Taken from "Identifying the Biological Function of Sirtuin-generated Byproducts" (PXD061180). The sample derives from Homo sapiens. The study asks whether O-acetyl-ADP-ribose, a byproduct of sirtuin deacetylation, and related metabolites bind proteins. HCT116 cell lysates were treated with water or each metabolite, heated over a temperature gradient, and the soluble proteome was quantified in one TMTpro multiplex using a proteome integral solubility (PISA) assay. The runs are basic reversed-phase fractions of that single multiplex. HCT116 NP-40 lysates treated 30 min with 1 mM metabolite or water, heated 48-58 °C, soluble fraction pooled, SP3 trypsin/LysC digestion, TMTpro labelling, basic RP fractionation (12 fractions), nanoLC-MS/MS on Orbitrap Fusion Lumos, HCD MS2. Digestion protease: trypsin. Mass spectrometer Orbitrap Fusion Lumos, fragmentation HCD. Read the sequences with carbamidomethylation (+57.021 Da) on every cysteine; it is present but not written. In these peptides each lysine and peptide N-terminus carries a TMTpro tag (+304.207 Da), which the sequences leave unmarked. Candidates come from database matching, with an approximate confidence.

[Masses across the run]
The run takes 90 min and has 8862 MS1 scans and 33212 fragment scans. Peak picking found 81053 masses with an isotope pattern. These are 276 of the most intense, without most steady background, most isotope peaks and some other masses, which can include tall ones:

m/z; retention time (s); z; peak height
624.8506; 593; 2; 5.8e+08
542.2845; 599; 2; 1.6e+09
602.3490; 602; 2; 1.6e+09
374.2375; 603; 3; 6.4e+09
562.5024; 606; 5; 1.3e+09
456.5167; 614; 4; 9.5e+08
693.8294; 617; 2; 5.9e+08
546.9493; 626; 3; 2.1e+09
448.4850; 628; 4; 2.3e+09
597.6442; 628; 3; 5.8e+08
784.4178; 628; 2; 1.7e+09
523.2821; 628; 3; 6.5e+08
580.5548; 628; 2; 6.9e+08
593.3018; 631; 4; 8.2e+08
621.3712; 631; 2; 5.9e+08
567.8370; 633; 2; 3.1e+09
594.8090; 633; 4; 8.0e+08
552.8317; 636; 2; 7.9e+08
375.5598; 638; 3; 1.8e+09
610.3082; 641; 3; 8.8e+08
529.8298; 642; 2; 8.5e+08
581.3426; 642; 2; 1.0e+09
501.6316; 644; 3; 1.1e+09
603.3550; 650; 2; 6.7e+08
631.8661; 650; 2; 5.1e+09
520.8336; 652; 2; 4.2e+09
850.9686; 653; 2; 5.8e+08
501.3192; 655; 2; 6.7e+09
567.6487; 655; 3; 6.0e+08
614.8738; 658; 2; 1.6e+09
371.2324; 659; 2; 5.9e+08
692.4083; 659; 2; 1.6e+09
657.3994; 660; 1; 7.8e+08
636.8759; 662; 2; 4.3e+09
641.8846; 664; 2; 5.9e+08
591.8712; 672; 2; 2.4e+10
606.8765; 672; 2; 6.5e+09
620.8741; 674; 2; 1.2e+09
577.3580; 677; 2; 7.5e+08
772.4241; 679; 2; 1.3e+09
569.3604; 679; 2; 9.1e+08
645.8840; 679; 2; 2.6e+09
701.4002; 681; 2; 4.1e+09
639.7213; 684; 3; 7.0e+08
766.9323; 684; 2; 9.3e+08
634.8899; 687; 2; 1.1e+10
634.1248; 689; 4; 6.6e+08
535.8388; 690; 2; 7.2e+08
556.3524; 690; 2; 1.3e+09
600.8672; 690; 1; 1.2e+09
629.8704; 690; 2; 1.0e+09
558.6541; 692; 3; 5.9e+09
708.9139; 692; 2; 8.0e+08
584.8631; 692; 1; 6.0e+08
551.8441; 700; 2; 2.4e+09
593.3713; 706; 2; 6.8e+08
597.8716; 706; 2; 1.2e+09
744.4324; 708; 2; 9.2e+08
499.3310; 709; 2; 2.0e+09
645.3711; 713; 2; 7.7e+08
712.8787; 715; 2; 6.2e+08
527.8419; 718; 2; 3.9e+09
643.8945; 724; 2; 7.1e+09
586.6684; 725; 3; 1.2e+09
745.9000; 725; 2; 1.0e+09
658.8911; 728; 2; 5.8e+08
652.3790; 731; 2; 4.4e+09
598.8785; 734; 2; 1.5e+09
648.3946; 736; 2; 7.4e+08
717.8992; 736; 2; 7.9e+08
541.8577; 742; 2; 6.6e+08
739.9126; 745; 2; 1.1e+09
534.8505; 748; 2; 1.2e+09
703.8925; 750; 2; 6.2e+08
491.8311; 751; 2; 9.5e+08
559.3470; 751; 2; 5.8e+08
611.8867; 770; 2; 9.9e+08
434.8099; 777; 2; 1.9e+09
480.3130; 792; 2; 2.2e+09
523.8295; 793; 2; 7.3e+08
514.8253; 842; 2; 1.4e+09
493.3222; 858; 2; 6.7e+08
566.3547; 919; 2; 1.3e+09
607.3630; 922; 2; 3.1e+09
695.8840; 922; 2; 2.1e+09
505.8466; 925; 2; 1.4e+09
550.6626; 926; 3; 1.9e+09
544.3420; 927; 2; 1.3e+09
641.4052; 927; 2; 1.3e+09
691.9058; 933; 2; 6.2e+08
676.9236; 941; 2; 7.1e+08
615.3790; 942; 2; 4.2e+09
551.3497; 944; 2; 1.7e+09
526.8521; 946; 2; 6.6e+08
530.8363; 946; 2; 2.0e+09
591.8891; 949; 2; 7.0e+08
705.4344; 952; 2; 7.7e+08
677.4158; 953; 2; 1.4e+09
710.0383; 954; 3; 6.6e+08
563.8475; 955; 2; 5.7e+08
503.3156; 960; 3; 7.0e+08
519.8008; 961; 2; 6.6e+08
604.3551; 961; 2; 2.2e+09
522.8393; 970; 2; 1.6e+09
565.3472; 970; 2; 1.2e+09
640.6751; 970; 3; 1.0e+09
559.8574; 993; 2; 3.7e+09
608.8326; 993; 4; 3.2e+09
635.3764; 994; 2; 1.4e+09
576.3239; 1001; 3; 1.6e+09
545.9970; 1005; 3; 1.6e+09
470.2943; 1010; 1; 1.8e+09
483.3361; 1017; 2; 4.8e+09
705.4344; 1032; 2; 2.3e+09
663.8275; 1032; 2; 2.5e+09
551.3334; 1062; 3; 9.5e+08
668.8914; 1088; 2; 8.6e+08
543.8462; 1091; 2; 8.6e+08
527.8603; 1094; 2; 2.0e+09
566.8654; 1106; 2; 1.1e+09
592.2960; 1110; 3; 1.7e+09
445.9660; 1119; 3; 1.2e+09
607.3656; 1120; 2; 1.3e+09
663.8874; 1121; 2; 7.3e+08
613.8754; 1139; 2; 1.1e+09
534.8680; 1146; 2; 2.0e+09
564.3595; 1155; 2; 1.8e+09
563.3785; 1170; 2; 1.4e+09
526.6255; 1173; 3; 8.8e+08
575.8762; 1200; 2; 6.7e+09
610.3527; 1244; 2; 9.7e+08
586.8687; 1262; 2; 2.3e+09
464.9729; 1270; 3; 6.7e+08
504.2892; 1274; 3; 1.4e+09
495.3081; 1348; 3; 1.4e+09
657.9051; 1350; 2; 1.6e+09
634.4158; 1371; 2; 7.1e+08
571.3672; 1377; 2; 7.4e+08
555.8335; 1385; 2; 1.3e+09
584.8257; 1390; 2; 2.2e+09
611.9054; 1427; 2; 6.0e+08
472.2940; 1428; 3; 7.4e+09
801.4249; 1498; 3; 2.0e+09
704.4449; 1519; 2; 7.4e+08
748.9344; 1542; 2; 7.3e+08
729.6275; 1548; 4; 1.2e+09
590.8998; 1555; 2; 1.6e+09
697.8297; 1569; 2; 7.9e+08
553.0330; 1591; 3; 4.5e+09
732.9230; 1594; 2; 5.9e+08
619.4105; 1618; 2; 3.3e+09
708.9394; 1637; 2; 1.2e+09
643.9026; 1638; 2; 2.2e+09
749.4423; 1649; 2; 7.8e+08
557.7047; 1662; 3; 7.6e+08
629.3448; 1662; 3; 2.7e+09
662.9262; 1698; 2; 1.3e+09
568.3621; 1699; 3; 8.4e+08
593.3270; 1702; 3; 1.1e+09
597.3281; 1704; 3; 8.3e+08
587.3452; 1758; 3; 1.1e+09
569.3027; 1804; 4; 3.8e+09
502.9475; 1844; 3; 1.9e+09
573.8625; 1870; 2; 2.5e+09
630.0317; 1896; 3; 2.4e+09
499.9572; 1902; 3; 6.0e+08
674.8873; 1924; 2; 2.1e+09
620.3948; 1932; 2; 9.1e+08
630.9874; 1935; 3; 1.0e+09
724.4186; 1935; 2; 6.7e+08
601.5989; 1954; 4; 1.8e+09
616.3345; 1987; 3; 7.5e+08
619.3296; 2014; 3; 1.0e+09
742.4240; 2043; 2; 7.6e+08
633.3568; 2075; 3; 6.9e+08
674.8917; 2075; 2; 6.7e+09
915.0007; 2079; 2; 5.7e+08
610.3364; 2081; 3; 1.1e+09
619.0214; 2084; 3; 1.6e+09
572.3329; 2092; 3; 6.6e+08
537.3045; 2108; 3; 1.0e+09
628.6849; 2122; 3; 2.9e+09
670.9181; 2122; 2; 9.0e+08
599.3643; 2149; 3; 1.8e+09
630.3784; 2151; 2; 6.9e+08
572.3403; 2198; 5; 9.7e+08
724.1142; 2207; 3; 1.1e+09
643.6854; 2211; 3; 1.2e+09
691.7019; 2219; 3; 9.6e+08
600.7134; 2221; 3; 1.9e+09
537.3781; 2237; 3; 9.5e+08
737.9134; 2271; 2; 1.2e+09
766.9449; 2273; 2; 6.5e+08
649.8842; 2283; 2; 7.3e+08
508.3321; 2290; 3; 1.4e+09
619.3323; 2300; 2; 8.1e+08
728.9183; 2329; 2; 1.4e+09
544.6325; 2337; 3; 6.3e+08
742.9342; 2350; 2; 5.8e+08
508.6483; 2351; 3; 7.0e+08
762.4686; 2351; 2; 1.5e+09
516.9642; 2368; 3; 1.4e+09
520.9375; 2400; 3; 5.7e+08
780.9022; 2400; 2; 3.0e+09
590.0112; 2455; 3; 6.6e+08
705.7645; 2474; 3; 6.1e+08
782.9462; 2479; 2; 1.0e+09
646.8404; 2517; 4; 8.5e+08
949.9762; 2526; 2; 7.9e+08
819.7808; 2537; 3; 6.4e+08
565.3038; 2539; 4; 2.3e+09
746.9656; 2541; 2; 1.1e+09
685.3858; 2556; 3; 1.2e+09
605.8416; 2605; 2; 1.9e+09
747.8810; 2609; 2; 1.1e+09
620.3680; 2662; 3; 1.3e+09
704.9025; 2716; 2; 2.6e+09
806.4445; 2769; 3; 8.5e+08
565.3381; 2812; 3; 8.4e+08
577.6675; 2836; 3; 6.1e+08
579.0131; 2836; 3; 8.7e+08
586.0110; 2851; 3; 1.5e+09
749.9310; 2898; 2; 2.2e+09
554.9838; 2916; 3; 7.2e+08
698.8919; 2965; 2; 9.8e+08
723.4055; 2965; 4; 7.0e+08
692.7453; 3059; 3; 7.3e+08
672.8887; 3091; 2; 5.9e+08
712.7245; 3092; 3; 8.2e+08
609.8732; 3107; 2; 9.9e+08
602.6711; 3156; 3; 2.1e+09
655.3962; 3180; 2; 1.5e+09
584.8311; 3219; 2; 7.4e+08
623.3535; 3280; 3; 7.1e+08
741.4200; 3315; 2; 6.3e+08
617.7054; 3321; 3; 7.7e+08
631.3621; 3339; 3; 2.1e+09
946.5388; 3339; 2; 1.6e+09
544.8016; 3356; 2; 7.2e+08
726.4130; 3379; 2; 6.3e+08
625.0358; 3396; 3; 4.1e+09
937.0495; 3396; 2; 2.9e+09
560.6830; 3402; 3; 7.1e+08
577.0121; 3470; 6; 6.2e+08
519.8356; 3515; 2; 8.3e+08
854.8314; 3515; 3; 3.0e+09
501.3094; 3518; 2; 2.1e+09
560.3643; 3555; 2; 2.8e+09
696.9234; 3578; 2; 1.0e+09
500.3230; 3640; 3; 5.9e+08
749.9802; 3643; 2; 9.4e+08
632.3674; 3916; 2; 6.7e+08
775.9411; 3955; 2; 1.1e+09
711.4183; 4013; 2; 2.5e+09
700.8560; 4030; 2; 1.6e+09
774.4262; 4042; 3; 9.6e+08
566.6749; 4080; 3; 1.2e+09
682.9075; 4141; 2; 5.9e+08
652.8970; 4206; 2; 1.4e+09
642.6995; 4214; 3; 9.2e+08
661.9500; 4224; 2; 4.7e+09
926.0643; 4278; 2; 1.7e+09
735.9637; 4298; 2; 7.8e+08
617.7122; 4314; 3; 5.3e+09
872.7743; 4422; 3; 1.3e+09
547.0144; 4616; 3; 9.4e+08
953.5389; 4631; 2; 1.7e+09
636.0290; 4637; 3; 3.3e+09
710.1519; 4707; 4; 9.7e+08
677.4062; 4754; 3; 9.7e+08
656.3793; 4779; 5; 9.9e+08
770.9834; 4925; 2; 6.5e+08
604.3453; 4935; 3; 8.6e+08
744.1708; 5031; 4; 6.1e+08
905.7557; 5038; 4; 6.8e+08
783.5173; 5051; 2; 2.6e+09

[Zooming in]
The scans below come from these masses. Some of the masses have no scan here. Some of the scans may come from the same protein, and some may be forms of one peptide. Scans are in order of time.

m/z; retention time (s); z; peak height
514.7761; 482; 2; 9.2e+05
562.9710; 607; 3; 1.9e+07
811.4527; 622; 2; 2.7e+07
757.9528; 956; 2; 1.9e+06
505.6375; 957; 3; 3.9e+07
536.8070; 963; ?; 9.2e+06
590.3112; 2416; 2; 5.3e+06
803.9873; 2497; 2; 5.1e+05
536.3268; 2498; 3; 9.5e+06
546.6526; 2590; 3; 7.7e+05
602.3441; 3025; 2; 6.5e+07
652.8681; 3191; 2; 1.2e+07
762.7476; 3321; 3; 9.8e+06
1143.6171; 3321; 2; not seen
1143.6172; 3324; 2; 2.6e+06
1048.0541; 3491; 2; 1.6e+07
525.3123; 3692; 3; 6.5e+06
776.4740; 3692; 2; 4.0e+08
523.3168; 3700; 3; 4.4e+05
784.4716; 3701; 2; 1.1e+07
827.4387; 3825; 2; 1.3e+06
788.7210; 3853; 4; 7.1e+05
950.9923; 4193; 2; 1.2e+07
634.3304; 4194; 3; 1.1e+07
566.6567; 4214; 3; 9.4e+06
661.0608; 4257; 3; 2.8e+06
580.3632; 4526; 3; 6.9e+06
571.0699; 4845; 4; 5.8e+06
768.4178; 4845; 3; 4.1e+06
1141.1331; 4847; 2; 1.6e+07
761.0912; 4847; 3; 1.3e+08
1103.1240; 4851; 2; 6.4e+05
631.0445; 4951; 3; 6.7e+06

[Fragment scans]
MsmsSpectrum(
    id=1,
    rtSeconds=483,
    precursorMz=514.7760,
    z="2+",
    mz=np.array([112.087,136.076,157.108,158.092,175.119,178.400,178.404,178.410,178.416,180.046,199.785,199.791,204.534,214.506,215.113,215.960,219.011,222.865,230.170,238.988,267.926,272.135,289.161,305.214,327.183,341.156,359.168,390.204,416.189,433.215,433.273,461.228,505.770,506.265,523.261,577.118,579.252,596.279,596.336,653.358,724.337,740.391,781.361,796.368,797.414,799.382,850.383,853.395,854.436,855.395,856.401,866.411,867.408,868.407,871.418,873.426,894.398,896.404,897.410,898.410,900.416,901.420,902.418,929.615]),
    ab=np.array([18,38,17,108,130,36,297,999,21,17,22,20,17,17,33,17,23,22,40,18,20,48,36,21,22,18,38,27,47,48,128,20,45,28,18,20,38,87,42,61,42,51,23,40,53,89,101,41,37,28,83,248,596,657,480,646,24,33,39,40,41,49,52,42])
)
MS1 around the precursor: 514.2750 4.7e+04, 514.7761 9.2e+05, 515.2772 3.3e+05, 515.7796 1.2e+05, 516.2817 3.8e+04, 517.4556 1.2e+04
Peak identities: {"y1+ +R": 175.119, "y3+ +GG": 289.161, "y5+ +GS": 433.215, "y6+ +Y": 596.279, "b1+ +Q": 433.273, "b2+ +Y": 596.336, "b3+ +G": 653.358, "b4+ +S": 740.391, "b5+ +G": 797.414, "b6+ +G": 854.436, "y1-H2O+": 157.108, "y1-NH3+": 158.092, "y2-NH3+": 215.113, "y3-NH3+": 272.135, "y4-NH3+": 359.168, "y5-NH3+": 416.189, "y6-NH3+": 579.252, "precursor-H2O++": 505.770, "precursor-NH3++": 506.265, "immonium R-NH3": 112.087, "immonium Y": 136.076, "cleaved tag": 305.214}
Match: QYGSGGR (secure)

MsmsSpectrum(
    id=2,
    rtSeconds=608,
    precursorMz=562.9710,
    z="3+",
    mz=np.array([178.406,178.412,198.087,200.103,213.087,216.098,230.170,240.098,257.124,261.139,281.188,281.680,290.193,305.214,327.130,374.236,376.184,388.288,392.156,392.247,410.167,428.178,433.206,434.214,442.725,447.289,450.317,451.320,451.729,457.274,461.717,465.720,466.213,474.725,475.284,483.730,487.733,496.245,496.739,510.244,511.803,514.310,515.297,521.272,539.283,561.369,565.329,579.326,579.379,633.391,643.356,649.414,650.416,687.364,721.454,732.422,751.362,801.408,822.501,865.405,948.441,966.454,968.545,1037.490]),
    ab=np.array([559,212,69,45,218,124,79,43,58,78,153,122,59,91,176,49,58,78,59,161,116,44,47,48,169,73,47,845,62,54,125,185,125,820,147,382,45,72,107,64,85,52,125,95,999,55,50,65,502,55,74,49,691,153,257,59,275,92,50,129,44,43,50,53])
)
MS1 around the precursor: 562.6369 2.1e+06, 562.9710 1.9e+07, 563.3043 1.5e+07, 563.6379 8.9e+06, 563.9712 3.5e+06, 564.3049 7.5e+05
Peak identities: {"y1+ +K": 451.320, "y2+ +Q": 579.379, "y2++": 290.193, "y3+ +A": 650.416, "y4+ +A": 721.454, "y5+ +T": 822.501, "b1+ +S": 392.247, "b2+ +M[Oxidation]": 539.283, "b4+ +PD": 751.362, "b5+ +N": 865.405, "b6+ +T": 966.454, "b7+ +A": 1037.490, "y2-H2O+": 561.369, "y2-NH3++": 281.680, "y3-NH3+": 633.391, "b2-CH4SO+": 475.284, "b2-H2O+": 521.272, "b4-CH4SO+": 687.364, "b5-CH4SO+": 801.408, "b6-H2O+": 948.441, "int. NT-H2O": 198.087, "int. AQ": 200.103, "int. PD": 213.087, "int. NT": 216.098, "int. PDN": 327.130, "int. PDNT": 428.178, "cleaved tag": 305.214}
Match: SM[Oxidation]PDNTAAQK (secure)

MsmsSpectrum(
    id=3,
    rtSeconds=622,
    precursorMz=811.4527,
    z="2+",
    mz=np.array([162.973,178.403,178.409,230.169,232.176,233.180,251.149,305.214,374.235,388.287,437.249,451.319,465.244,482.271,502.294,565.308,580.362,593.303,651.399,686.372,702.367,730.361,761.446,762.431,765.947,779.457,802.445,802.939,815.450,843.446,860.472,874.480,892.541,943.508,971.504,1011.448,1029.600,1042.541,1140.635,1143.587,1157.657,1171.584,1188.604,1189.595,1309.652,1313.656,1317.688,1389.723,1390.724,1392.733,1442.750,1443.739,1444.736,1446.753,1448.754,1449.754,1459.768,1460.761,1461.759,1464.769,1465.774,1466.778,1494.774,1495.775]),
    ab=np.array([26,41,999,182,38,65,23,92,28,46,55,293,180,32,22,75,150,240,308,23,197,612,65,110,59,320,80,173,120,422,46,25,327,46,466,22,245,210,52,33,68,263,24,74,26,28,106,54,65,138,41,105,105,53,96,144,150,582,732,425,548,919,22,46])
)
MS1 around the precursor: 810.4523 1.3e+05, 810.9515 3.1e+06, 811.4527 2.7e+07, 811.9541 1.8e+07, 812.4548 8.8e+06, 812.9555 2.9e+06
Peak identities: {"y1+ +K": 451.319, "y2+ +E": 580.362, "y3+ +A": 651.399, "y4+ +Q": 779.457, "y5+ +L": 892.541, "y6+ +H": 1029.600, "y7+ +Q": 1157.657, "b1+ +C": 465.244, "b2+ +Q": 593.303, "b3+ +H": 730.361, "b4+ +L": 843.446, "b5+ +Q": 971.504, "b6+ +A": 1042.541, "b7+ +E": 1171.584, "y4-H2O+": 761.446, "y4-NH3+": 762.431, "y7-NH3+": 1140.635, "a1+": 437.249, "a2+": 565.308, "a3+": 702.367, "a4+": 815.450, "a5+": 943.508, "a7+": 1143.587, "precursor-H2O++": 802.445, "precursor-NH3++": 802.939, "int. HL": 251.149, "cleaved tag": 305.214}
Match: CQHLQAEK (secure)

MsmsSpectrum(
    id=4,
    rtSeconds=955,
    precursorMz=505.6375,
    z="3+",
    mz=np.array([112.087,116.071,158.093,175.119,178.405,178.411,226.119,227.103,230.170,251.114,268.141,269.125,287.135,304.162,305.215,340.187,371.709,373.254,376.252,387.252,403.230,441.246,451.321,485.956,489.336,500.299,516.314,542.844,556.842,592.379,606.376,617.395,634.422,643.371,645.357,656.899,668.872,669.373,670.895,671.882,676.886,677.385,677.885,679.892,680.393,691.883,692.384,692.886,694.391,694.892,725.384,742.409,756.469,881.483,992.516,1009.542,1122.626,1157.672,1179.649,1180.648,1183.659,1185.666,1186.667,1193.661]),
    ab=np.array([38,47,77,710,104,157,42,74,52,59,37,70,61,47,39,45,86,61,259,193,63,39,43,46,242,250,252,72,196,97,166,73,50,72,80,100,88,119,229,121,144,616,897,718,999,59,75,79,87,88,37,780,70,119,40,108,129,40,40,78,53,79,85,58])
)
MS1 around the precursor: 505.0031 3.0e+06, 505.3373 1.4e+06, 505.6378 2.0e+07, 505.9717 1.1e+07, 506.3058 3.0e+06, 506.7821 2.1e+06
Peak identities: {"y1+ +R": 175.119, "y2+ +E": 304.162, "y3+ +V": 403.230, "y4+ +L": 516.314, "y5+ +E": 645.357, "y6+ +P": 742.409, "y6++": 371.709, "b1+ +A": 376.252, "b2+ +L": 489.336, "b3+ +Q": 617.395, "b4++ +R": 387.252, "b6++ +PE": 500.299, "b7++ +L": 556.842, "b8++ +V": 606.376, "b9++ +E": 670.895, "y1-NH3+": 158.093, "y2-NH3+": 287.135, "y6-NH3+": 725.384, "y7-NH3+": 881.483, "y7-NH3++": 441.246, "y8-NH3+": 1009.542, "y9-NH3+": 1122.626, "b4-NH3+": 756.469, "int. PE": 227.103, "int. PEL": 340.187, "immonium R-NH3": 112.087, "cleaved tag": 305.215}
Match: ALQRPELVER (secure)

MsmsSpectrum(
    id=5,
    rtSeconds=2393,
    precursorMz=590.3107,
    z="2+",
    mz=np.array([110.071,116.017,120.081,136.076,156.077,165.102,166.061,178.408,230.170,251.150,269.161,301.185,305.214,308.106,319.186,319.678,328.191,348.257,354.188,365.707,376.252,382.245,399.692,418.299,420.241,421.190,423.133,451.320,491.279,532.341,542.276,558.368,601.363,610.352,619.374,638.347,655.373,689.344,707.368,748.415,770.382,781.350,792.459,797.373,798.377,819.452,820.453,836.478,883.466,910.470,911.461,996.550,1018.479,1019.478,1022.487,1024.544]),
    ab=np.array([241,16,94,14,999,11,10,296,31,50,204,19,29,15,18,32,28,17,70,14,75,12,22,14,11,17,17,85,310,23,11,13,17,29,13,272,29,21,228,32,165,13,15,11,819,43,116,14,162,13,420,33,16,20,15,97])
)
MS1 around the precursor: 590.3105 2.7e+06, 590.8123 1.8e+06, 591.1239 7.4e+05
Peak identities: {"y1+ +H": 156.077, "y2+ +I": 269.161, "y3+ +I": 382.245, "y4+ +C": 542.276, "y5+ +F": 689.344, "b1+ +A": 376.252, "b2+ +D": 491.279, "b3+ +F": 638.347, "b4+ +C": 798.377, "b5+ +I": 911.461, "b6+ +I": 1024.544, "y2-H2O+": 251.150, "a1+": 348.257, "a3+": 610.352, "a4+": 770.382, "a5+": 883.466, "a6+": 996.550, "int. FC": 308.106, "int. FCI": 421.190, "int. DFC": 423.133, "immonium H": 110.071, "immonium F": 120.081, "cleaved tag": 305.214}
Match: ADFCIIH (secure)

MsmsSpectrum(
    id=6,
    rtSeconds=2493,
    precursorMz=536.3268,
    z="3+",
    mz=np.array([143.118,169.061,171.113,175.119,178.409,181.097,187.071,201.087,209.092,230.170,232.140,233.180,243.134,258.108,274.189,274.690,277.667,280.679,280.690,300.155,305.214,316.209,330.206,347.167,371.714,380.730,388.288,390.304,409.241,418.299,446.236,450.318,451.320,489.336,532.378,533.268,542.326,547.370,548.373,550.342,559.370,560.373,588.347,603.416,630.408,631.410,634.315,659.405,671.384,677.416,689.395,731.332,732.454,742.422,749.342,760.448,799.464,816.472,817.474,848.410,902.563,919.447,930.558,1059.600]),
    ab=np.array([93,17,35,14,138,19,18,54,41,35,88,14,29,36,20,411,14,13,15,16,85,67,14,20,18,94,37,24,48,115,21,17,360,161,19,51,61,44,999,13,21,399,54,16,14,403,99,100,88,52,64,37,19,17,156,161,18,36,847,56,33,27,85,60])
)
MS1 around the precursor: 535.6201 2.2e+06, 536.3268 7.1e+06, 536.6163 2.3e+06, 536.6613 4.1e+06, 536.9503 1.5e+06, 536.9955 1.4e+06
Peak identities: {"y1+ +K": 451.320, "y2+ +P": 548.373, "y2++": 274.690, "y3+ +E": 677.416, "b1+ +L": 418.299, "b2+ +A": 489.336, "b3+ +A": 560.373, "b4+ +A": 631.410, "b5+ +E": 760.448, "b6+ +G": 817.474, "b7+ +L": 930.558, "b8+ +E": 1059.600, "y3-H2O+": 659.405, "y3-H2O++": 330.206, "b6-H2O+": 799.464, "a1+": 390.304, "a3+": 532.378, "a4+": 603.416, "a5+": 732.454, "a7+": 902.563, "int. GL-CO": 143.118, "int. EG-H2O": 169.061, "int. GL": 171.113, "int. EG": 187.071, "int. AE": 201.087, "int. LE": 243.134, "int. AEG": 258.108, "int. EGL": 300.155, "cleaved tag": 305.214}
Match: LAAAEGLEPK (secure)

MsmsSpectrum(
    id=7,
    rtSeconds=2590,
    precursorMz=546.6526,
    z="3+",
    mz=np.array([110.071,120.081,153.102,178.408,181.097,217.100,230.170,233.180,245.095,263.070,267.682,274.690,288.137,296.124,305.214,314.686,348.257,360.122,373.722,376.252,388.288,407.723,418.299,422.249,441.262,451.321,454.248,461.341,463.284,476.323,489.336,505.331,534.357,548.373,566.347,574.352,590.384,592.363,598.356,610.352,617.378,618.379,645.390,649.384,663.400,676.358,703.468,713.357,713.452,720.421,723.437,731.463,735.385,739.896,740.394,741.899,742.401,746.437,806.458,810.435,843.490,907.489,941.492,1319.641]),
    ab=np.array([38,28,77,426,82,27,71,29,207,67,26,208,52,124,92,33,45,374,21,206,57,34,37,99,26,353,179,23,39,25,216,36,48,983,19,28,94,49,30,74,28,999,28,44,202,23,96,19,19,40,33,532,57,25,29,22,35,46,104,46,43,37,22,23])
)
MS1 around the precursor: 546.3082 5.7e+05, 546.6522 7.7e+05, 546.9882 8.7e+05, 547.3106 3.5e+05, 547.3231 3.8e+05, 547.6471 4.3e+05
Peak identities: {"y1+ +K": 451.321, "y2+ +P": 548.373, "y2++": 274.690, "y3+ +D": 663.400, "y4+ +M[Oxidation]": 810.435, "y5+ +P": 907.489, "y5++": 454.248, "b1+ +A": 376.252, "b2+ +I": 489.336, "b3+ +E": 618.379, "b4+ +L": 731.463, "y3-H2O+": 645.390, "y4-CH4SO+": 746.437, "y5-CH4SO+": 843.490, "y5-CH4SO++": 422.249, "b4-H2O+": 713.452, "a1+": 348.257, "a2+": 461.341, "a3+": 590.384, "a4+": 703.468, "int. PM[Oxidation]-CO": 217.100, "int. PM[Oxidation]": 245.095, "int. M[Oxidation]D": 263.070, "int. PM[Oxidation]D": 360.122, "cleaved tag": 305.214}
Match: AIELPM[Oxidation]DPK (secure)

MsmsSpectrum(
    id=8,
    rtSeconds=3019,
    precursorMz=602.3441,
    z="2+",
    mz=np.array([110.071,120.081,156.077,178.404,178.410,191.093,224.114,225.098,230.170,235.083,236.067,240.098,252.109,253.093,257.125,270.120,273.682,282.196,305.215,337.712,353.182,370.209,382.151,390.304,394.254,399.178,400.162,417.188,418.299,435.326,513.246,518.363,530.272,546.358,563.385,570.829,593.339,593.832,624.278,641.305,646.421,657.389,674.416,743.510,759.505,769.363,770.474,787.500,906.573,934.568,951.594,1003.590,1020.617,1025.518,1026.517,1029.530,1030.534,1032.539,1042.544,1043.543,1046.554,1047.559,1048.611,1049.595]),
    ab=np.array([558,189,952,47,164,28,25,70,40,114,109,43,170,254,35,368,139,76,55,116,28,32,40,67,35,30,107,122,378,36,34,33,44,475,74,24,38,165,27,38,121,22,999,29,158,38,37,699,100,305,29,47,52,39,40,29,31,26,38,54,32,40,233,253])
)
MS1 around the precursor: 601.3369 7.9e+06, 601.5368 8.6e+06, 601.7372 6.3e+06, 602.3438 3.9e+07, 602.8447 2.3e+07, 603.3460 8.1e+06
Peak identities: {"y1+ +H": 156.077, "y2+ +N": 270.120, "y3+ +F": 417.188, "y4+ +L": 530.272, "b1+ +L": 418.299, "b2+ +Q": 546.358, "b3+ +Q": 674.416, "b4+ +L": 787.500, "b5+ +F": 934.568, "b6+ +N": 1048.611, "y2-H2O+": 252.109, "y2-NH3+": 253.093, "y3-H2O+": 399.178, "y3-NH3+": 400.162, "y4-NH3+": 513.246, "y4-NH3++": 257.125, "y5-NH3+": 641.305, "y6-NH3+": 769.363, "b3-NH3+": 657.389, "b4-NH3+": 770.474, "a1+": 390.304, "a2+": 518.363, "a3+": 646.421, "a4+": 759.505, "a5+": 906.573, "a6+": 1020.617, "precursor-H2O++": 593.339, "precursor-NH3++": 593.832, "int. QQL": 370.209, "immonium H": 110.071, "immonium F": 120.081, "cleaved tag": 305.215}
Match: LQQLFNH (secure)

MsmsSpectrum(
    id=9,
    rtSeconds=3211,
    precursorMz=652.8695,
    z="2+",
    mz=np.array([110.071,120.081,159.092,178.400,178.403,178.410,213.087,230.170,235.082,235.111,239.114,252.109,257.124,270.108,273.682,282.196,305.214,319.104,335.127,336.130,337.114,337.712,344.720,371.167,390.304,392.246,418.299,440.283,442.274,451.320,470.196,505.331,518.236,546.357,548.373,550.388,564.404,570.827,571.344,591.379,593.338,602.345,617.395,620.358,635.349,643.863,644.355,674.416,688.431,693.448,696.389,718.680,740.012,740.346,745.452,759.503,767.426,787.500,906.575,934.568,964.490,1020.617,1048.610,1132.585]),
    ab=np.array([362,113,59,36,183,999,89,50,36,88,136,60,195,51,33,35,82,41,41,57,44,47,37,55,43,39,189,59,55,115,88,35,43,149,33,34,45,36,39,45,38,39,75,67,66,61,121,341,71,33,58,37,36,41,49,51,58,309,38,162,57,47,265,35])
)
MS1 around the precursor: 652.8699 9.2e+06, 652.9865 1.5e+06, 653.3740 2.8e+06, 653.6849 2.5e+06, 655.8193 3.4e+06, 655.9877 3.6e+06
Compared with scan 8, the neutral mass is about 101.05 Da heavier. Recurring here: scan 8's b1+, b2+, b3+, b4+, b5+ and b6+. Moved by the same mass: that scan's y1+ to 257.124 (y2+ here), y2+ to 371.167 (y3+ here), y3+ to 518.236 (y4+ here).
Peak identities: {"y2+ +HT": 257.124, "y3+ +N": 371.167, "y4+ +F": 518.236, "b1+ +L": 418.299, "b2+ +Q": 546.357, "b3+ +Q": 674.416, "b4+ +L": 787.500, "b5+ +F": 934.568, "b6+ +N": 1048.610, "b7++ +H": 593.338, "y2-H2O+": 239.114, "a1+": 390.304, "a4+": 759.503, "a5+": 906.575, "a6+": 1020.617, "precursor-H2O++": 643.863, "precursor-NH3++": 644.355, "int. NH": 252.109, "immonium H": 110.071, "immonium F": 120.081, "cleaved tag": 305.214}
Match: LQQLFNHT (secure)

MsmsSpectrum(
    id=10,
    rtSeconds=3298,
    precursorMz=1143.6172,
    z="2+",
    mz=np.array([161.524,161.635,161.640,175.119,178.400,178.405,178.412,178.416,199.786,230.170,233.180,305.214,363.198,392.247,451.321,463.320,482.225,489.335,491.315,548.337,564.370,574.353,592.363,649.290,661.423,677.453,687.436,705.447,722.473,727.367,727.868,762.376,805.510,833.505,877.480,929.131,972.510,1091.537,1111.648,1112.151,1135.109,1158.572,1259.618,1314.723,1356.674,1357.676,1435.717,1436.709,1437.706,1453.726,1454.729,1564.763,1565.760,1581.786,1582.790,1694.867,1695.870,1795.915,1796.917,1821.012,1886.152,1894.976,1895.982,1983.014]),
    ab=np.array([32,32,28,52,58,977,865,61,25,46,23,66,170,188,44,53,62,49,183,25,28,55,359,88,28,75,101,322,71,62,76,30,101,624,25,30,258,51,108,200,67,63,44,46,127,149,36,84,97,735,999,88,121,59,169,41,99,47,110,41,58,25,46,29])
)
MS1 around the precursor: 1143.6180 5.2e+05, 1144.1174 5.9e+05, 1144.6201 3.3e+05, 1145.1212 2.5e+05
Peak identities: {"y1+ +R": 175.119, "y3+ +ST": 363.198, "y6+ +GND": 649.290, "y7+ +L": 762.376, "y9+ +PL": 972.510, "y11+ +GE": 1158.572, "y12+ +T": 1259.618, "y13+ +P": 1356.674, "y14+ +P": 1453.726, "y14++": 727.367, "y15+ +Q": 1581.786, "y16+ +I": 1694.867, "y17+ +T": 1795.915, "y18+ +V": 1894.976, "b1+ +S": 392.247, "b2+ +V": 491.315, "b3+ +T": 592.363, "b4+ +I": 705.447, "b5+ +Q": 833.505, "b10+": 1314.723, "y14-H2O+": 1435.717, "y14-NH3+": 1436.709, "y15-NH3+": 1564.763, "b3-H2O+": 574.353, "b4-H2O+": 687.436, "a2+": 463.320, "a3+": 564.370, "a4+": 677.453, "a5+": 805.510, "precursor-NH3++": 1135.109, "int. PPTGE": 482.225, "cleaved tag": 305.214, "y14++ M+1": 727.868, "y13+ M+1": 1357.676, "y14-NH3+ M+1": 1437.706, "y14+ M+1": 1454.729, "y15-NH3+ M+1": 1565.760, "y18+ M+1": 1895.982}
Match: SVTIQPPTGEPLLGNDSTR (secure)

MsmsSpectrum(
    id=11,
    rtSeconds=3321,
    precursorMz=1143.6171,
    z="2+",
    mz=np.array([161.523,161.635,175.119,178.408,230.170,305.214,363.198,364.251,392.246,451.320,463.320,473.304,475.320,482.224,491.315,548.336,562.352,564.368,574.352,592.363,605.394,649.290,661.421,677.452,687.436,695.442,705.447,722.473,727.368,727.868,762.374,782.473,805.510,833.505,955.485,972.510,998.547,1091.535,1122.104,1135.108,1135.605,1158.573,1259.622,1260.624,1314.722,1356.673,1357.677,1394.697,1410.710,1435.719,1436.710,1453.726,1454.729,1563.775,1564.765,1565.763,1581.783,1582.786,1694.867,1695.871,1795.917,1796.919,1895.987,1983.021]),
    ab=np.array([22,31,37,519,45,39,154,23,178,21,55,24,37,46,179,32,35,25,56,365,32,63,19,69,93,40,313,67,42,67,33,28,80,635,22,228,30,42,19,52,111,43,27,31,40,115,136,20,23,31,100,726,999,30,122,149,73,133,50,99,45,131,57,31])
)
Same precursor as scan 10 and at about the same time. The peaks in common include that scan's y11+, y12+, y13+, y14+, y14++, y15+, y16+ and y17+.
Peak identities: {"y1+ +R": 175.119, "y3+ +ST": 363.198, "y6+ +GND": 649.290, "y7+ +L": 762.374, "y9+ +PL": 972.510, "y11+ +GE": 1158.573, "y12+ +T": 1259.622, "y13+ +P": 1356.673, "y14+ +P": 1453.726, "y14++": 727.368, "y15+ +Q": 1581.783, "y16+ +I": 1694.867, "y17+ +T": 1795.917, "b1+ +S": 392.246, "b2+ +V": 491.315, "b3+ +T": 592.363, "b4+ +I": 705.447, "b5+ +Q": 833.505, "b10+": 1314.722, "y9-NH3+": 955.485, "y14-H2O+": 1435.719, "y14-NH3+": 1436.710, "y15-H2O+": 1563.775, "y15-NH3+": 1564.765, "b2-H2O+": 473.304, "b3-H2O+": 574.352, "b4-H2O+": 687.436, "a1+": 364.251, "a2+": 463.320, "a3+": 564.368, "a4+": 677.452, "a5+": 805.510, "precursor-NH3++": 1135.108, "int. PPTGE": 482.224, "cleaved tag": 305.214, "y14++ M+1": 727.868, "precursor-NH3++ M+1": 1135.605, "y12+ M+1": 1260.624, "y13+ M+1": 1357.677, "y14+ M+1": 1454.729, "y15-NH3+ M+1": 1565.763, "y15+ M+1": 1582.786, "y16+ M+1": 1695.871}
Match: SVTIQPPTGEPLLGNDSTR (secure)

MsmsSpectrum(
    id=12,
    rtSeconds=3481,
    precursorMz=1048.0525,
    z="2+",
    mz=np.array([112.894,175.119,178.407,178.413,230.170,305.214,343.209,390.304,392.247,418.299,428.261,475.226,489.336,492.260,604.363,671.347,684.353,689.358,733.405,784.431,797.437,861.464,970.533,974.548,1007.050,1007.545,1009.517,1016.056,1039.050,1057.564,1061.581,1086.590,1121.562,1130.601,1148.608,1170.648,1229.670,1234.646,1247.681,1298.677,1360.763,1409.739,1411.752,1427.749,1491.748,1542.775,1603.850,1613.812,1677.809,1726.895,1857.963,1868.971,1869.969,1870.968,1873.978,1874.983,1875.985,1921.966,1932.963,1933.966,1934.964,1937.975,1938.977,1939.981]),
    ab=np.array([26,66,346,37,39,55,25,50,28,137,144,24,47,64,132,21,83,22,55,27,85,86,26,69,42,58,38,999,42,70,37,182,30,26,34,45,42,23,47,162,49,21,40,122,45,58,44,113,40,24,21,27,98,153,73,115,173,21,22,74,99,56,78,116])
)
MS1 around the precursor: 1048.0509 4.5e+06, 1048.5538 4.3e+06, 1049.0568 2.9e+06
Peak identities: {"y1+ +R": 175.119, "y4+ +M[Oxidation]AV": 492.260, "y10+": 1121.562, "y11+ +L": 1234.646, "y13+ +EQ": 1491.748, "y15+ +AD": 1677.809, "b1+ +L": 418.299, "b2+ +A": 489.336, "b3+ +D": 604.363, "b4+ +E": 733.405, "b5+ +Q": 861.464, "b6+ +L": 974.548, "b7+ +S": 1061.581, "b8+ +S": 1148.608, "b9+ +V": 1247.681, "b10+ +I": 1360.763, "b12+ +QD": 1603.850, "y4-CH4SO+": 428.261, "y6-CH4SO+": 671.347, "y7-CH4SO+": 784.431, "y9-CH4SO+": 970.533, "y10-CH4SO+": 1057.564, "y11-CH4SO+": 1170.648, "y13-CH4SO+": 1427.749, "y14-CH4SO+": 1542.775, "y15-CH4SO+": 1613.812, "b8-H2O+": 1130.601, "b9-H2O+": 1229.670, "a1+": 390.304, "precursor-CH4SO++": 1016.056, "precursor-H2O++": 1039.050, "cleaved tag": 305.214}
Match: LADEQLSSVIQDM[Oxidation]AVR (secure)

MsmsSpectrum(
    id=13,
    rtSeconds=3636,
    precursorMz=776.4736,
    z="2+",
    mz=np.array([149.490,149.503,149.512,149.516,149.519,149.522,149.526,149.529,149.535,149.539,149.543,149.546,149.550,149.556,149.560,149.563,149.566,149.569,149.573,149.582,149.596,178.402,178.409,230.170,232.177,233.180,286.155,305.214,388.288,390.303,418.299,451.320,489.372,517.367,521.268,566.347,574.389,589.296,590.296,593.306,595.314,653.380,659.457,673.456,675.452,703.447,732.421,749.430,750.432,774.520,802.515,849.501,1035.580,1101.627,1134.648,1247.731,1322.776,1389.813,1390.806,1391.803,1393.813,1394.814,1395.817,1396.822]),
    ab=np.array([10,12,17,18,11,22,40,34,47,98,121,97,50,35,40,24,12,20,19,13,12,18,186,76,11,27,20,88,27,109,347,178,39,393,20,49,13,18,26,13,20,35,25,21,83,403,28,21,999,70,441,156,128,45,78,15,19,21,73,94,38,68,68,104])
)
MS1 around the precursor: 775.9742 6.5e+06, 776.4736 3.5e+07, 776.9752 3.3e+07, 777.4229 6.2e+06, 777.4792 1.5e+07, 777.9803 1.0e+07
Peak identities: {"y1+ +K": 451.320, "y2+ +D": 566.347, "y3+ +S": 653.380, "y4+ +P": 750.432, "y5+ +V": 849.501, "y6+ +W": 1035.580, "y7+ +V": 1134.648, "b1+ +L": 418.299, "b2+ +V": 517.367, "b3+ +W": 703.447, "b4+ +V": 802.515, "b7+ +PSD": 1101.627, "y4-H2O+": 732.421, "a1+": 390.303, "a2+": 489.372, "a3+": 675.452, "a4+": 774.520, "int. VW": 286.155, "cleaved tag": 305.214}
Match: LVWVPSDK (secure)

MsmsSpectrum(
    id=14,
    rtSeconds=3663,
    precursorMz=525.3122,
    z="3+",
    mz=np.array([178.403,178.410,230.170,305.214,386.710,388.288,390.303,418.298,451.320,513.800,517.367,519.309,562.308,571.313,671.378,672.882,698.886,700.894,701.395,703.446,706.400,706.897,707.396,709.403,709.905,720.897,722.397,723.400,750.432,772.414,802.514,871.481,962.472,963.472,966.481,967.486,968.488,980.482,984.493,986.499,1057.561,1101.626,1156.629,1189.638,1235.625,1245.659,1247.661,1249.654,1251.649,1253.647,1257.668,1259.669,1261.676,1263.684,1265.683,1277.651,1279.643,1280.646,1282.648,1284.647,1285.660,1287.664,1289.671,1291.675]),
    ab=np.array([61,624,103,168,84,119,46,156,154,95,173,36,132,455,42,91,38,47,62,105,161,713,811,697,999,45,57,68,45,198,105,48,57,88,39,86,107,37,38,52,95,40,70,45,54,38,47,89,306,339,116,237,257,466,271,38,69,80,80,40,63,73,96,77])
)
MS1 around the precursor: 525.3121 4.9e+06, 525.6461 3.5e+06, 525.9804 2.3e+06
Compared with scan 13, the neutral mass is about 21.98 Da heavier. Shared peaks include that scan's b1+, b2+, b3+, b4+ and y1+. Moved by the same mass: scan 13's y4+ to 772.414, y5+ to 871.481, y6+ to 1057.561, y7+ to 1156.629.
Peak identities: {"y1+ +K": 451.320, "y4+ +PSD[Cation:Na]": 772.414, "y4++": 386.710, "y5+ +V": 871.481, "y6+ +W": 1057.561, "y7+ +V": 1156.629, "b1+ +L": 418.298, "b2+ +V": 517.367, "b3+ +W": 703.446, "b4+ +V": 802.514, "a1+": 390.303, "precursor-H2O+++": 519.309, "cleaved tag": 305.214}
Match: LVWVPSDK and a sodium ion in place of a proton (+21.982 Da), position not fixed by the fragments (favoured)

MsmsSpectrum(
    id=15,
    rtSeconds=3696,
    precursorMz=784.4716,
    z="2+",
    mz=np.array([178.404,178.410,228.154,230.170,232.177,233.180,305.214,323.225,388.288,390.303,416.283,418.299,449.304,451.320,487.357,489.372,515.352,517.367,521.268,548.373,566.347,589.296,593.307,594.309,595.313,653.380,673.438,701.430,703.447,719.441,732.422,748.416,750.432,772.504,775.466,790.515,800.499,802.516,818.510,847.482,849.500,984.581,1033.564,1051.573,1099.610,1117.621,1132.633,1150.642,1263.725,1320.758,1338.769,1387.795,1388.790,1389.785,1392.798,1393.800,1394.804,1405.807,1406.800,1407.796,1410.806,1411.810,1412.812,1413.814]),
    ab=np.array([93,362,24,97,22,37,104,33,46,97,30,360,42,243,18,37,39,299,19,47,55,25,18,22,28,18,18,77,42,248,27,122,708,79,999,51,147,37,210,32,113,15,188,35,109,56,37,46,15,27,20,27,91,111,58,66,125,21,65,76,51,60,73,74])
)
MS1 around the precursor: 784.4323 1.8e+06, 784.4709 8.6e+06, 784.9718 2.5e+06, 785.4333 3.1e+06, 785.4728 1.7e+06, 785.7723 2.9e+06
Against scan 13, the neutral mass is about 16.00 Da heavier. The peaks in common include scan 13's b1+, b2+, y1+, y2+, y3+, y4+ and y5+. Moved by the same mass: that scan's b3+ to 719.441, b4+ to 818.510, b7+ to 1117.621, y6+ to 1051.573, y7+ to 1150.642.
Peak identities: {"y1+ +K": 451.320, "y2+ +D": 566.347, "y3+ +S": 653.380, "y4+ +P": 750.432, "y5+ +V": 849.500, "y6+ +W[Oxidation]": 1051.573, "y7+ +V": 1150.642, "b1+ +L": 418.299, "b2+ +V": 517.367, "b3+ +W[Oxidation]": 719.441, "b4+ +V": 818.510, "b7+ +PSD": 1117.621, "y4-H2O+": 732.422, "y6-H2O+": 1033.564, "y7-H2O+": 1132.633, "b3-H2O+": 701.430, "b4-H2O+": 800.499, "b6-H2O+": 984.581, "b7-H2O+": 1099.610, "a1+": 390.303, "a2+": 489.372, "a4+": 790.515, "precursor-H2O++": 775.466, "cleaved tag": 305.214}
Match: LVW[Oxidation]VPSDK (probable)

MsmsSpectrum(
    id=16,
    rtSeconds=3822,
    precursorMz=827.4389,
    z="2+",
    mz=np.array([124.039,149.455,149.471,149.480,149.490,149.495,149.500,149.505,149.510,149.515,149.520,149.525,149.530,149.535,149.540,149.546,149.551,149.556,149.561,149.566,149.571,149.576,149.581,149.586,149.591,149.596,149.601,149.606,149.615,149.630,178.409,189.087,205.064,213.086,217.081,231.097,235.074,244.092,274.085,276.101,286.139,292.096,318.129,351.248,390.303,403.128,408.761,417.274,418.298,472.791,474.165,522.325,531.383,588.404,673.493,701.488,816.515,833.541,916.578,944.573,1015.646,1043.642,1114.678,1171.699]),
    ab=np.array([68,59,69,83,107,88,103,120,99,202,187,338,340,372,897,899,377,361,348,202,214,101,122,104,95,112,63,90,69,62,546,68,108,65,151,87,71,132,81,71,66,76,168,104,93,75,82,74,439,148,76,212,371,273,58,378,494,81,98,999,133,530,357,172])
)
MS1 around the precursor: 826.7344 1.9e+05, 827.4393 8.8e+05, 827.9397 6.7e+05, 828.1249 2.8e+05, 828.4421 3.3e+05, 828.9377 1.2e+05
Peak identities: {"b1+ +I": 418.298, "b2+ +I": 531.383, "b3+ +G": 588.404, "b4+ +L": 701.488, "b5+ +D": 816.515, "b6+ +Q": 944.573, "b7+ +V": 1043.642, "b8+ +A": 1114.678, "b9+ +G": 1171.699, "y2-H2O+": 231.097, "y3-H2O+": 318.129, "a1+": 390.303, "a4+": 673.493, "a6+": 916.578, "a7+": 1015.646, "int. GM[Oxidation]S-H2O": 274.085, "int. AGM[Oxidation]": 276.101, "int. GLD": 286.139, "int. GM[Oxidation]S": 292.096}
Match: IIGLDQVAGM[Oxidation]SET (secure)

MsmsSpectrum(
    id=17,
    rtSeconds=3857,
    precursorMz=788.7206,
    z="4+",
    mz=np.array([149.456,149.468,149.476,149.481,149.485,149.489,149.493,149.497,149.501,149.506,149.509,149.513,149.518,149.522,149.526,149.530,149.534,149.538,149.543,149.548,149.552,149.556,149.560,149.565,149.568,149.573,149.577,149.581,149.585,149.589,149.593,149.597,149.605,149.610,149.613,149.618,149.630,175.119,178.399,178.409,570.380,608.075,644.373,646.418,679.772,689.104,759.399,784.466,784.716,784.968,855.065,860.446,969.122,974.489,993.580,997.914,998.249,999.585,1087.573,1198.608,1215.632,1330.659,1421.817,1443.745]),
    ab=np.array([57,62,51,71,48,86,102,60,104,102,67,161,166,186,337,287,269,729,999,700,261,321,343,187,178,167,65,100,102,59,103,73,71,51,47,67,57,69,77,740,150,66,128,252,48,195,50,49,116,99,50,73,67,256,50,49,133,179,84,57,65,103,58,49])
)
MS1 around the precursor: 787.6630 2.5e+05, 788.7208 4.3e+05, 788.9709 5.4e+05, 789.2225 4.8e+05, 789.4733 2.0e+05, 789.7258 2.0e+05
Peak identities: {"y1+ +R": 175.119, "y5+": 644.373, "y6+ +D": 759.399, "y7+ +T": 860.446, "y8+ +N": 974.489, "y9+ +I": 1087.573, "y10+ +Q": 1215.632, "y11+ +D": 1330.659, "y12+ +I": 1443.745, "b7++": 855.065, "b7+++": 570.380, "b8+++ +I": 608.075, "b9++ +D": 969.122, "b9+++": 646.418, "b10+++ +Q": 689.104, "y10-NH3+": 1198.608, "precursor-NH3++++": 784.466, "precursor-NH3++++ M+1": 784.716, "precursor-NH3++++ M+2": 784.968}
Match: LKKANLQIDQINTDLNLER (secure)

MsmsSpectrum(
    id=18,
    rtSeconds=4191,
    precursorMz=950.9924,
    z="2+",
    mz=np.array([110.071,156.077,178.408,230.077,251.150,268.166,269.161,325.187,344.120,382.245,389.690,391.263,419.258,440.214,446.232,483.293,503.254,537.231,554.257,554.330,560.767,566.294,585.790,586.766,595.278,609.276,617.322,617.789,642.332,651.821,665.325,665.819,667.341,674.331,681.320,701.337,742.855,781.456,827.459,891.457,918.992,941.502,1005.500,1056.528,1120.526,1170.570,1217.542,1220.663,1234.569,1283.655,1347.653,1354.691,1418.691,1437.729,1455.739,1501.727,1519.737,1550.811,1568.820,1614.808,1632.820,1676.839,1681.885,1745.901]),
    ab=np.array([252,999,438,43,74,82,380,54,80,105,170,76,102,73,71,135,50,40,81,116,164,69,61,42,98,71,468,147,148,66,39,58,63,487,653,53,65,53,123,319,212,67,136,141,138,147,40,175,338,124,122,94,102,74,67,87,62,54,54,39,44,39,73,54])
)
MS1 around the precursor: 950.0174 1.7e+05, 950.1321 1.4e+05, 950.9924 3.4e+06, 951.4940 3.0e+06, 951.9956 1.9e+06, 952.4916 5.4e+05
Peak identities: {"y1+ +H": 156.077, "y2+ +L": 269.161, "y3+ +L": 382.245, "y4+ +T": 483.293, "y5+ +A": 554.330, "y7+ +NI": 781.456, "y11+": 1220.663, "b1+ +N": 419.258, "b2+ +M[Oxidation]": 566.294, "b3+ +D": 681.320, "b5+ +PL": 891.457, "b6+ +N": 1005.500, "b7+ +D": 1120.526, "b8+ +N": 1234.569, "b9+ +I": 1347.653, "b10+ +A": 1418.691, "b11+ +T": 1519.737, "b12+ +L": 1632.820, "b13+ +L": 1745.901, "y2-H2O+": 251.150, "b3-CH4SO+": 617.322, "b5-CH4SO+": 827.459, "b6-CH4SO+": 941.502, "b7-CH4SO+": 1056.528, "b8-CH4SO+": 1170.570, "b8-NH3+": 1217.542, "b9-CH4SO+": 1283.655, "b10-CH4SO+": 1354.691, "b11-CH4SO+": 1455.739, "b11-H2O+": 1501.727, "b12-CH4SO+": 1568.820, "b12-H2O+": 1614.808, "a1+": 391.263, "precursor-CH4SO++": 918.992, "int. ND": 230.077, "int. PLN": 325.187, "int. NDN": 344.120, "int. DPLN": 440.214, "int. PLNDN": 554.257, "int. PLNDNI": 667.341, "immonium H": 110.071}
Match: NM[Oxidation]DPLNDNIATLLH (secure)

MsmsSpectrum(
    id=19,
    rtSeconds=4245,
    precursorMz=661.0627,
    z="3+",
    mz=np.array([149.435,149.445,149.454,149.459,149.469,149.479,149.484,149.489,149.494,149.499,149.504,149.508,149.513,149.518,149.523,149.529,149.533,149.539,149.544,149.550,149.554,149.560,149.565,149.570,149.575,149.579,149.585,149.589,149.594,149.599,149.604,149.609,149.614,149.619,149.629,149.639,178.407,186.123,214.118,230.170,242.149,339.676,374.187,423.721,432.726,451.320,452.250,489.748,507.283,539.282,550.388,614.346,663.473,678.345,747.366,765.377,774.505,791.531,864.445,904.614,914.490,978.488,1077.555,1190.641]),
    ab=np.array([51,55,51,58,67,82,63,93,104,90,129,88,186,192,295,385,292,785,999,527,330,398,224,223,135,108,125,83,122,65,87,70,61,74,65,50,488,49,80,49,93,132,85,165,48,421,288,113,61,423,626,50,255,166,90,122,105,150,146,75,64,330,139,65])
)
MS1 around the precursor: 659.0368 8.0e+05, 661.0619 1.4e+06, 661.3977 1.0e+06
Peak identities: {"y1+ +K": 451.320, "y2+ +V": 550.388, "y3+ +I": 663.473, "y4+ +Q": 791.531, "y5+ +L": 904.614, "b1+ +M[Oxidation]": 452.250, "b3+ +PE": 678.345, "b4+ +S": 765.377, "b5+ +V": 864.445, "b6+ +N": 978.488, "b7+ +V": 1077.555, "b8+ +L": 1190.641, "y4-NH3+": 774.505, "b3-CH4SO+": 614.346, "b4-H2O+": 747.366, "b6-CH4SO+": 914.490}
Match: M[Oxidation]PESVNVLQIVK (secure)

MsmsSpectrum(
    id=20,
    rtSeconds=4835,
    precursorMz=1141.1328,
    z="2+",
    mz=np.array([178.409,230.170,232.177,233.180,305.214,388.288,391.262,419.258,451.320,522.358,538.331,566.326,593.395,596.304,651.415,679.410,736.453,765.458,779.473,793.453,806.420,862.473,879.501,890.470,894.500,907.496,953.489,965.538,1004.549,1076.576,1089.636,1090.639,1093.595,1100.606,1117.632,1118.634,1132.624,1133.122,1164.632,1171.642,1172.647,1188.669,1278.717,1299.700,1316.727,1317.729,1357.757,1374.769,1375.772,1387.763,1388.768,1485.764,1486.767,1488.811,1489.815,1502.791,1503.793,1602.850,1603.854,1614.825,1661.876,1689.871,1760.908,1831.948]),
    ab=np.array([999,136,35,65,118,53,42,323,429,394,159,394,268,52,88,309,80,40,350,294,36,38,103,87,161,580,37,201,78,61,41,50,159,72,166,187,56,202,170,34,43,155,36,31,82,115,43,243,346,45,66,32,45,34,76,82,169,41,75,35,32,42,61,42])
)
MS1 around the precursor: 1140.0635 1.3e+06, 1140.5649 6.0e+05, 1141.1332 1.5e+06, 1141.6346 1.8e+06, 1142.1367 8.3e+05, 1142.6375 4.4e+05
Peak identities: {"y1+ +K": 451.320, "y2+ +A": 522.358, "y3+ +A": 593.395, "y4+ +W": 779.473, "y5+ +D": 894.500, "y6+ +A": 965.538, "y7+ +Q": 1093.595, "y8+ +A": 1164.632, "y10+ +PL": 1374.769, "y11+ +N": 1488.811, "y12+ +N": 1602.850, "b1+ +N": 419.258, "b2+ +F": 566.326, "b3+ +I": 679.410, "b4+ +N": 793.453, "b5+ +N": 907.496, "b6+ +P": 1004.549, "b7+ +L": 1117.632, "b8+ +A": 1188.669, "b9+ +Q": 1316.727, "b10+ +A": 1387.763, "b11+ +D": 1502.791, "y7-NH3+": 1076.576, "b5-NH3+": 890.470, "b7-NH3+": 1100.606, "b8-NH3+": 1171.642, "b9-NH3+": 1299.700, "b11-NH3+": 1485.764, "a1+": 391.262, "a2+": 538.331, "a3+": 651.415, "a4+": 765.458, "a5+": 879.501, "a7+": 1089.636, "precursor-NH3++": 1132.624, "int. PLAQAD": 596.304, "cleaved tag": 305.214, "a7+ M+1": 1090.639, "b7+ M+1": 1118.634, "b8-NH3+ M+1": 1172.647, "b9+ M+1": 1317.729, "y10+ M+1": 1375.772, "b10+ M+1": 1388.768, "b11-NH3+ M+1": 1486.767, "y12+ M+1": 1603.854}
Match: NFINNPLAQADWAAK (secure)

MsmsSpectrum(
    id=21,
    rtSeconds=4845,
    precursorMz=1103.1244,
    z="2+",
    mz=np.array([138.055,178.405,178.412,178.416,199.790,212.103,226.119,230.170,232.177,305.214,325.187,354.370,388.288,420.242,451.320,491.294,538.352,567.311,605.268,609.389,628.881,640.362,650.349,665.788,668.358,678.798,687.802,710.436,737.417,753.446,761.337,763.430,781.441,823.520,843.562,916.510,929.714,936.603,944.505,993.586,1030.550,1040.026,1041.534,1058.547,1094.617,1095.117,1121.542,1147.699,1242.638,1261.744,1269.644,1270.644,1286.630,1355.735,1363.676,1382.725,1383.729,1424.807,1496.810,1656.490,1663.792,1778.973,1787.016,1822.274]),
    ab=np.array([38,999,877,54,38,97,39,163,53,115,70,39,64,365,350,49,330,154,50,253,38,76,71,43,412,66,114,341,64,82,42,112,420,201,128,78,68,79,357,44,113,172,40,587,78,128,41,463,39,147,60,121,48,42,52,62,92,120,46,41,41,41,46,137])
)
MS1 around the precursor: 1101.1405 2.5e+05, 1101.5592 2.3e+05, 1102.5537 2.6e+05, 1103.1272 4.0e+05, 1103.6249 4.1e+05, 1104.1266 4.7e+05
Peak identities: {"y1+ +K": 451.320, "y2+ +S": 538.352, "y3+ +A": 609.389, "y4+ +T": 710.436, "y5+ +L": 823.520, "y6+ +L": 936.603, "y8+ +PN": 1147.699, "y9+ +N": 1261.744, "y10+ +Y": 1424.807, "b1+ +D": 420.242, "b2+ +F": 567.311, "b3+ +T": 668.358, "b4+ +I": 781.441, "b5+ +Y": 944.505, "b6+ +N": 1058.547, "b8+ +PN": 1269.644, "b9+ +L": 1382.725, "b3-H2O+": 650.349, "b4-H2O+": 763.430, "a3+": 640.362, "a4+": 753.446, "a5+": 916.510, "a6+": 1030.550, "precursor-NH3++": 1094.617, "int. NP": 212.103, "int. PNL": 325.187, "cleaved tag": 305.214, "precursor-NH3++ M+1": 1095.117, "b9+ M+1": 1383.729}
Match: DFTIYNPNLLTASK (secure)

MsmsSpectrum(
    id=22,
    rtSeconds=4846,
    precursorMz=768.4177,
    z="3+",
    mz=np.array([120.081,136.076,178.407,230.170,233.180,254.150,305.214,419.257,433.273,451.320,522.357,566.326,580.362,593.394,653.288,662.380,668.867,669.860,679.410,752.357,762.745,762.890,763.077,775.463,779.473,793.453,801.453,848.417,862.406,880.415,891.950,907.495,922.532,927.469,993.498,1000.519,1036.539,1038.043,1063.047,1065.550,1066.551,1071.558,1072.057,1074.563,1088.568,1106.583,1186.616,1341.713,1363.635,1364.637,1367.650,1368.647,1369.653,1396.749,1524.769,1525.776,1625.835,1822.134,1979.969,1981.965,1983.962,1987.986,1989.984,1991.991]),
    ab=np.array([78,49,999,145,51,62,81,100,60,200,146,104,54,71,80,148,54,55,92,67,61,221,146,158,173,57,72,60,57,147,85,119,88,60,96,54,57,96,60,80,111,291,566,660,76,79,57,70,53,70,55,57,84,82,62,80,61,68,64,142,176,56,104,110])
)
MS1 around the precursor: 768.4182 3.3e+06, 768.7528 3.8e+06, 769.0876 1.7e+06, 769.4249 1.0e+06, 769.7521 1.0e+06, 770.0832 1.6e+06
Relative to scan 20, the neutral mass is about 21.98 Da heavier. Shared peaks include that scan's b2+, b3+, b4+, b5+, y1+, y2+, y3+ and y4+. Moved by the same mass: that scan's b11+ to 1524.769, y8+ to 1186.616, y10+ to 1396.749.
Peak identities: {"y1+ +K": 451.320, "y2+ +A": 522.357, "y3+ +A": 593.394, "y4+ +W": 779.473, "y8+": 1186.616, "y10+ +PL": 1396.749, "b1+ +N": 419.257, "b2+ +F": 566.326, "b3+ +I": 679.410, "b4+ +N": 793.453, "b5+ +N": 907.495, "b11+": 1524.769, "b3-NH3+": 662.380, "precursor-NH3+++": 762.745, "immonium F": 120.081, "cleaved tag": 305.214, "precursor-NH3+++ M+1": 763.077, "b11+ M+1": 1525.776}
Match: NFINNPLAQADWAAK with a sodium ion in place of a proton (+21.982 Da); the site is not settled (probable)

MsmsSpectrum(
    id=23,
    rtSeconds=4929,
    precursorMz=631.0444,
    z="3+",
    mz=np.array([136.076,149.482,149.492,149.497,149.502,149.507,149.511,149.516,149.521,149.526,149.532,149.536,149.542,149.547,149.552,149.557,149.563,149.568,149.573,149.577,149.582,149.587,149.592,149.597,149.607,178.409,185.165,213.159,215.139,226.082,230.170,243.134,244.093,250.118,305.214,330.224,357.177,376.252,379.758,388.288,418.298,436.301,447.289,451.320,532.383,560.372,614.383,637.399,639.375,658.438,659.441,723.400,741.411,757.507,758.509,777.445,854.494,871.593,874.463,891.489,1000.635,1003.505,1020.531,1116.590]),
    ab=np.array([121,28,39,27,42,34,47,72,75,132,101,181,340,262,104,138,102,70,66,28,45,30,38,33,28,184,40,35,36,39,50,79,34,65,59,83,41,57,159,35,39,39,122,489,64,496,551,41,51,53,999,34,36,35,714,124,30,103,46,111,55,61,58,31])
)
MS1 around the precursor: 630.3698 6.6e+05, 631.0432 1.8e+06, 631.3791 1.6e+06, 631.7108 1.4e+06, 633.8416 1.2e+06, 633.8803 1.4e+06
Peak identities: {"y1+ +K": 451.320, "y2+ +Y": 614.383, "y3+ +Y": 777.445, "y4+ +N": 891.489, "y5+ +E": 1020.531, "b1+ +A": 376.252, "b2+ +A": 447.289, "b3+ +L": 560.372, "b4+ +V": 659.441, "b5+ +V": 758.509, "b6+ +L": 871.593, "b7+ +E": 1000.635, "y4-NH3+": 874.463, "y5-NH3+": 1003.505, "y6-NH3+": 1116.590, "int. LV-CO": 185.165, "int. LV": 213.159, "int. LE-CO": 215.139, "int. EN-H2O": 226.082, "int. LE": 243.134, "int. EN": 244.093, "int. LEN": 357.177, "immonium Y": 136.076, "cleaved tag": 305.214}
Match: AALVVLENYYK (secure)

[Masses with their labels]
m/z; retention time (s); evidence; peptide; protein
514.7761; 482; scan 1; QYGSGGR; HNRNPAB
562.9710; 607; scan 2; SM[Oxidation]PDNTAAQK; MYH9 (or a close relative)
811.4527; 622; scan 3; CQHLQAEK; MYH9
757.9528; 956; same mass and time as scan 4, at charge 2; ALQRPELVER; ABHD11
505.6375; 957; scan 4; ALQRPELVER; ABHD11
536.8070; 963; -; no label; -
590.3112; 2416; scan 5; ADFCIIH; MYH9 (or a close relative)
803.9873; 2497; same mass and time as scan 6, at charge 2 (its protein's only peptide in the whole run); LAAAEGLEPK; PPP1R2B (or a close relative) (rests on one peptide)
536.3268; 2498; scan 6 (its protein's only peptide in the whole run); LAAAEGLEPK; PPP1R2B (or a close relative) (rests on one peptide)
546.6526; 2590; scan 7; AIELPM[Oxidation]DPK; HNRNPAB
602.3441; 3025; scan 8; LQQLFNH; MYH9 (or a close relative)
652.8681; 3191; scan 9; LQQLFNHT; MYH9 (or a close relative)
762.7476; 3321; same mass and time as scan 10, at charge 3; SVTIQPPTGEPLLGNDSTR; VANGL1
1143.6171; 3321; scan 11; SVTIQPPTGEPLLGNDSTR; VANGL1
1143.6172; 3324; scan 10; SVTIQPPTGEPLLGNDSTR; VANGL1
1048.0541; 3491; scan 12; LADEQLSSVIQDM[Oxidation]AVR; ABHD11
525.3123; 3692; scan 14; LVWVPSDK with a sodium ion in place of a proton (+21.982 Da); the site is not settled (uncertain); MYH9, if the peptide is right
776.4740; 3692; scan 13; LVWVPSDK; MYH9
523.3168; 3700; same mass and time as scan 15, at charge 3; LVW[Oxidation]VPSDK; MYH9
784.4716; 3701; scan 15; LVW[Oxidation]VPSDK; MYH9
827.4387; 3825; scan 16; IIGLDQVAGM[Oxidation]SET; MYH9
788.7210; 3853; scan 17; LKKANLQIDQINTDLNLER; MYH9
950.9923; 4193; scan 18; NM[Oxidation]DPLNDNIATLLH; MYH9
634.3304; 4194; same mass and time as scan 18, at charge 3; NM[Oxidation]DPLNDNIATLLH; MYH9
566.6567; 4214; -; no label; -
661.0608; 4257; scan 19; M[Oxidation]PESVNVLQIVK; RPTOR
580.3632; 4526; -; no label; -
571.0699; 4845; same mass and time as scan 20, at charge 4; NFINNPLAQADWAAK; MYH9
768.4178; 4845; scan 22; NFINNPLAQADWAAK with a sodium ion in place of a proton (+21.982 Da) (unlocalised); MYH9
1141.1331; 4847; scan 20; NFINNPLAQADWAAK; MYH9
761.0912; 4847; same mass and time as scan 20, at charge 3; NFINNPLAQADWAAK; MYH9
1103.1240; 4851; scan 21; DFTIYNPNLLTASK; VANGL1
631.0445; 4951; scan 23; AALVVLENYYK; VANGL1

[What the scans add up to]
- Scans 1 and 7: 2 peptides of Heterogeneous nuclear ribonucleoprotein A/B (HNRNPAB, Q99729). These scans cover residues 182-190 and 239-245 of its 332 residues.
- Scans 2, 3, 5, 8, 9, 13, 15, 16, 17, 18, 20 and 22: 10 peptides of Myosin-9 (MYH9, P35579). These scans cover residues 15-29, 31-38, 364-373, 476-483, 566-572, 588-601, 618-630, 931-938 and 1752-1770 of its 1960 residues. 4 of the peptides could also come from a close relative. Scan 14 may belong here too.
- Scans 4 and 12: 2 peptides of sn-1-specific diacylglycerol lipase ABHD11 (ABHD11, Q8NFV4). These scans cover residues 142-151 and 192-207 of its 306 residues.
- Scans 10, 11, 21 and 23: 3 peptides of Vang-like protein 1 (VANGL1, Q8TAA9). These scans cover residues 45-63 and 275-299 of its 524 residues.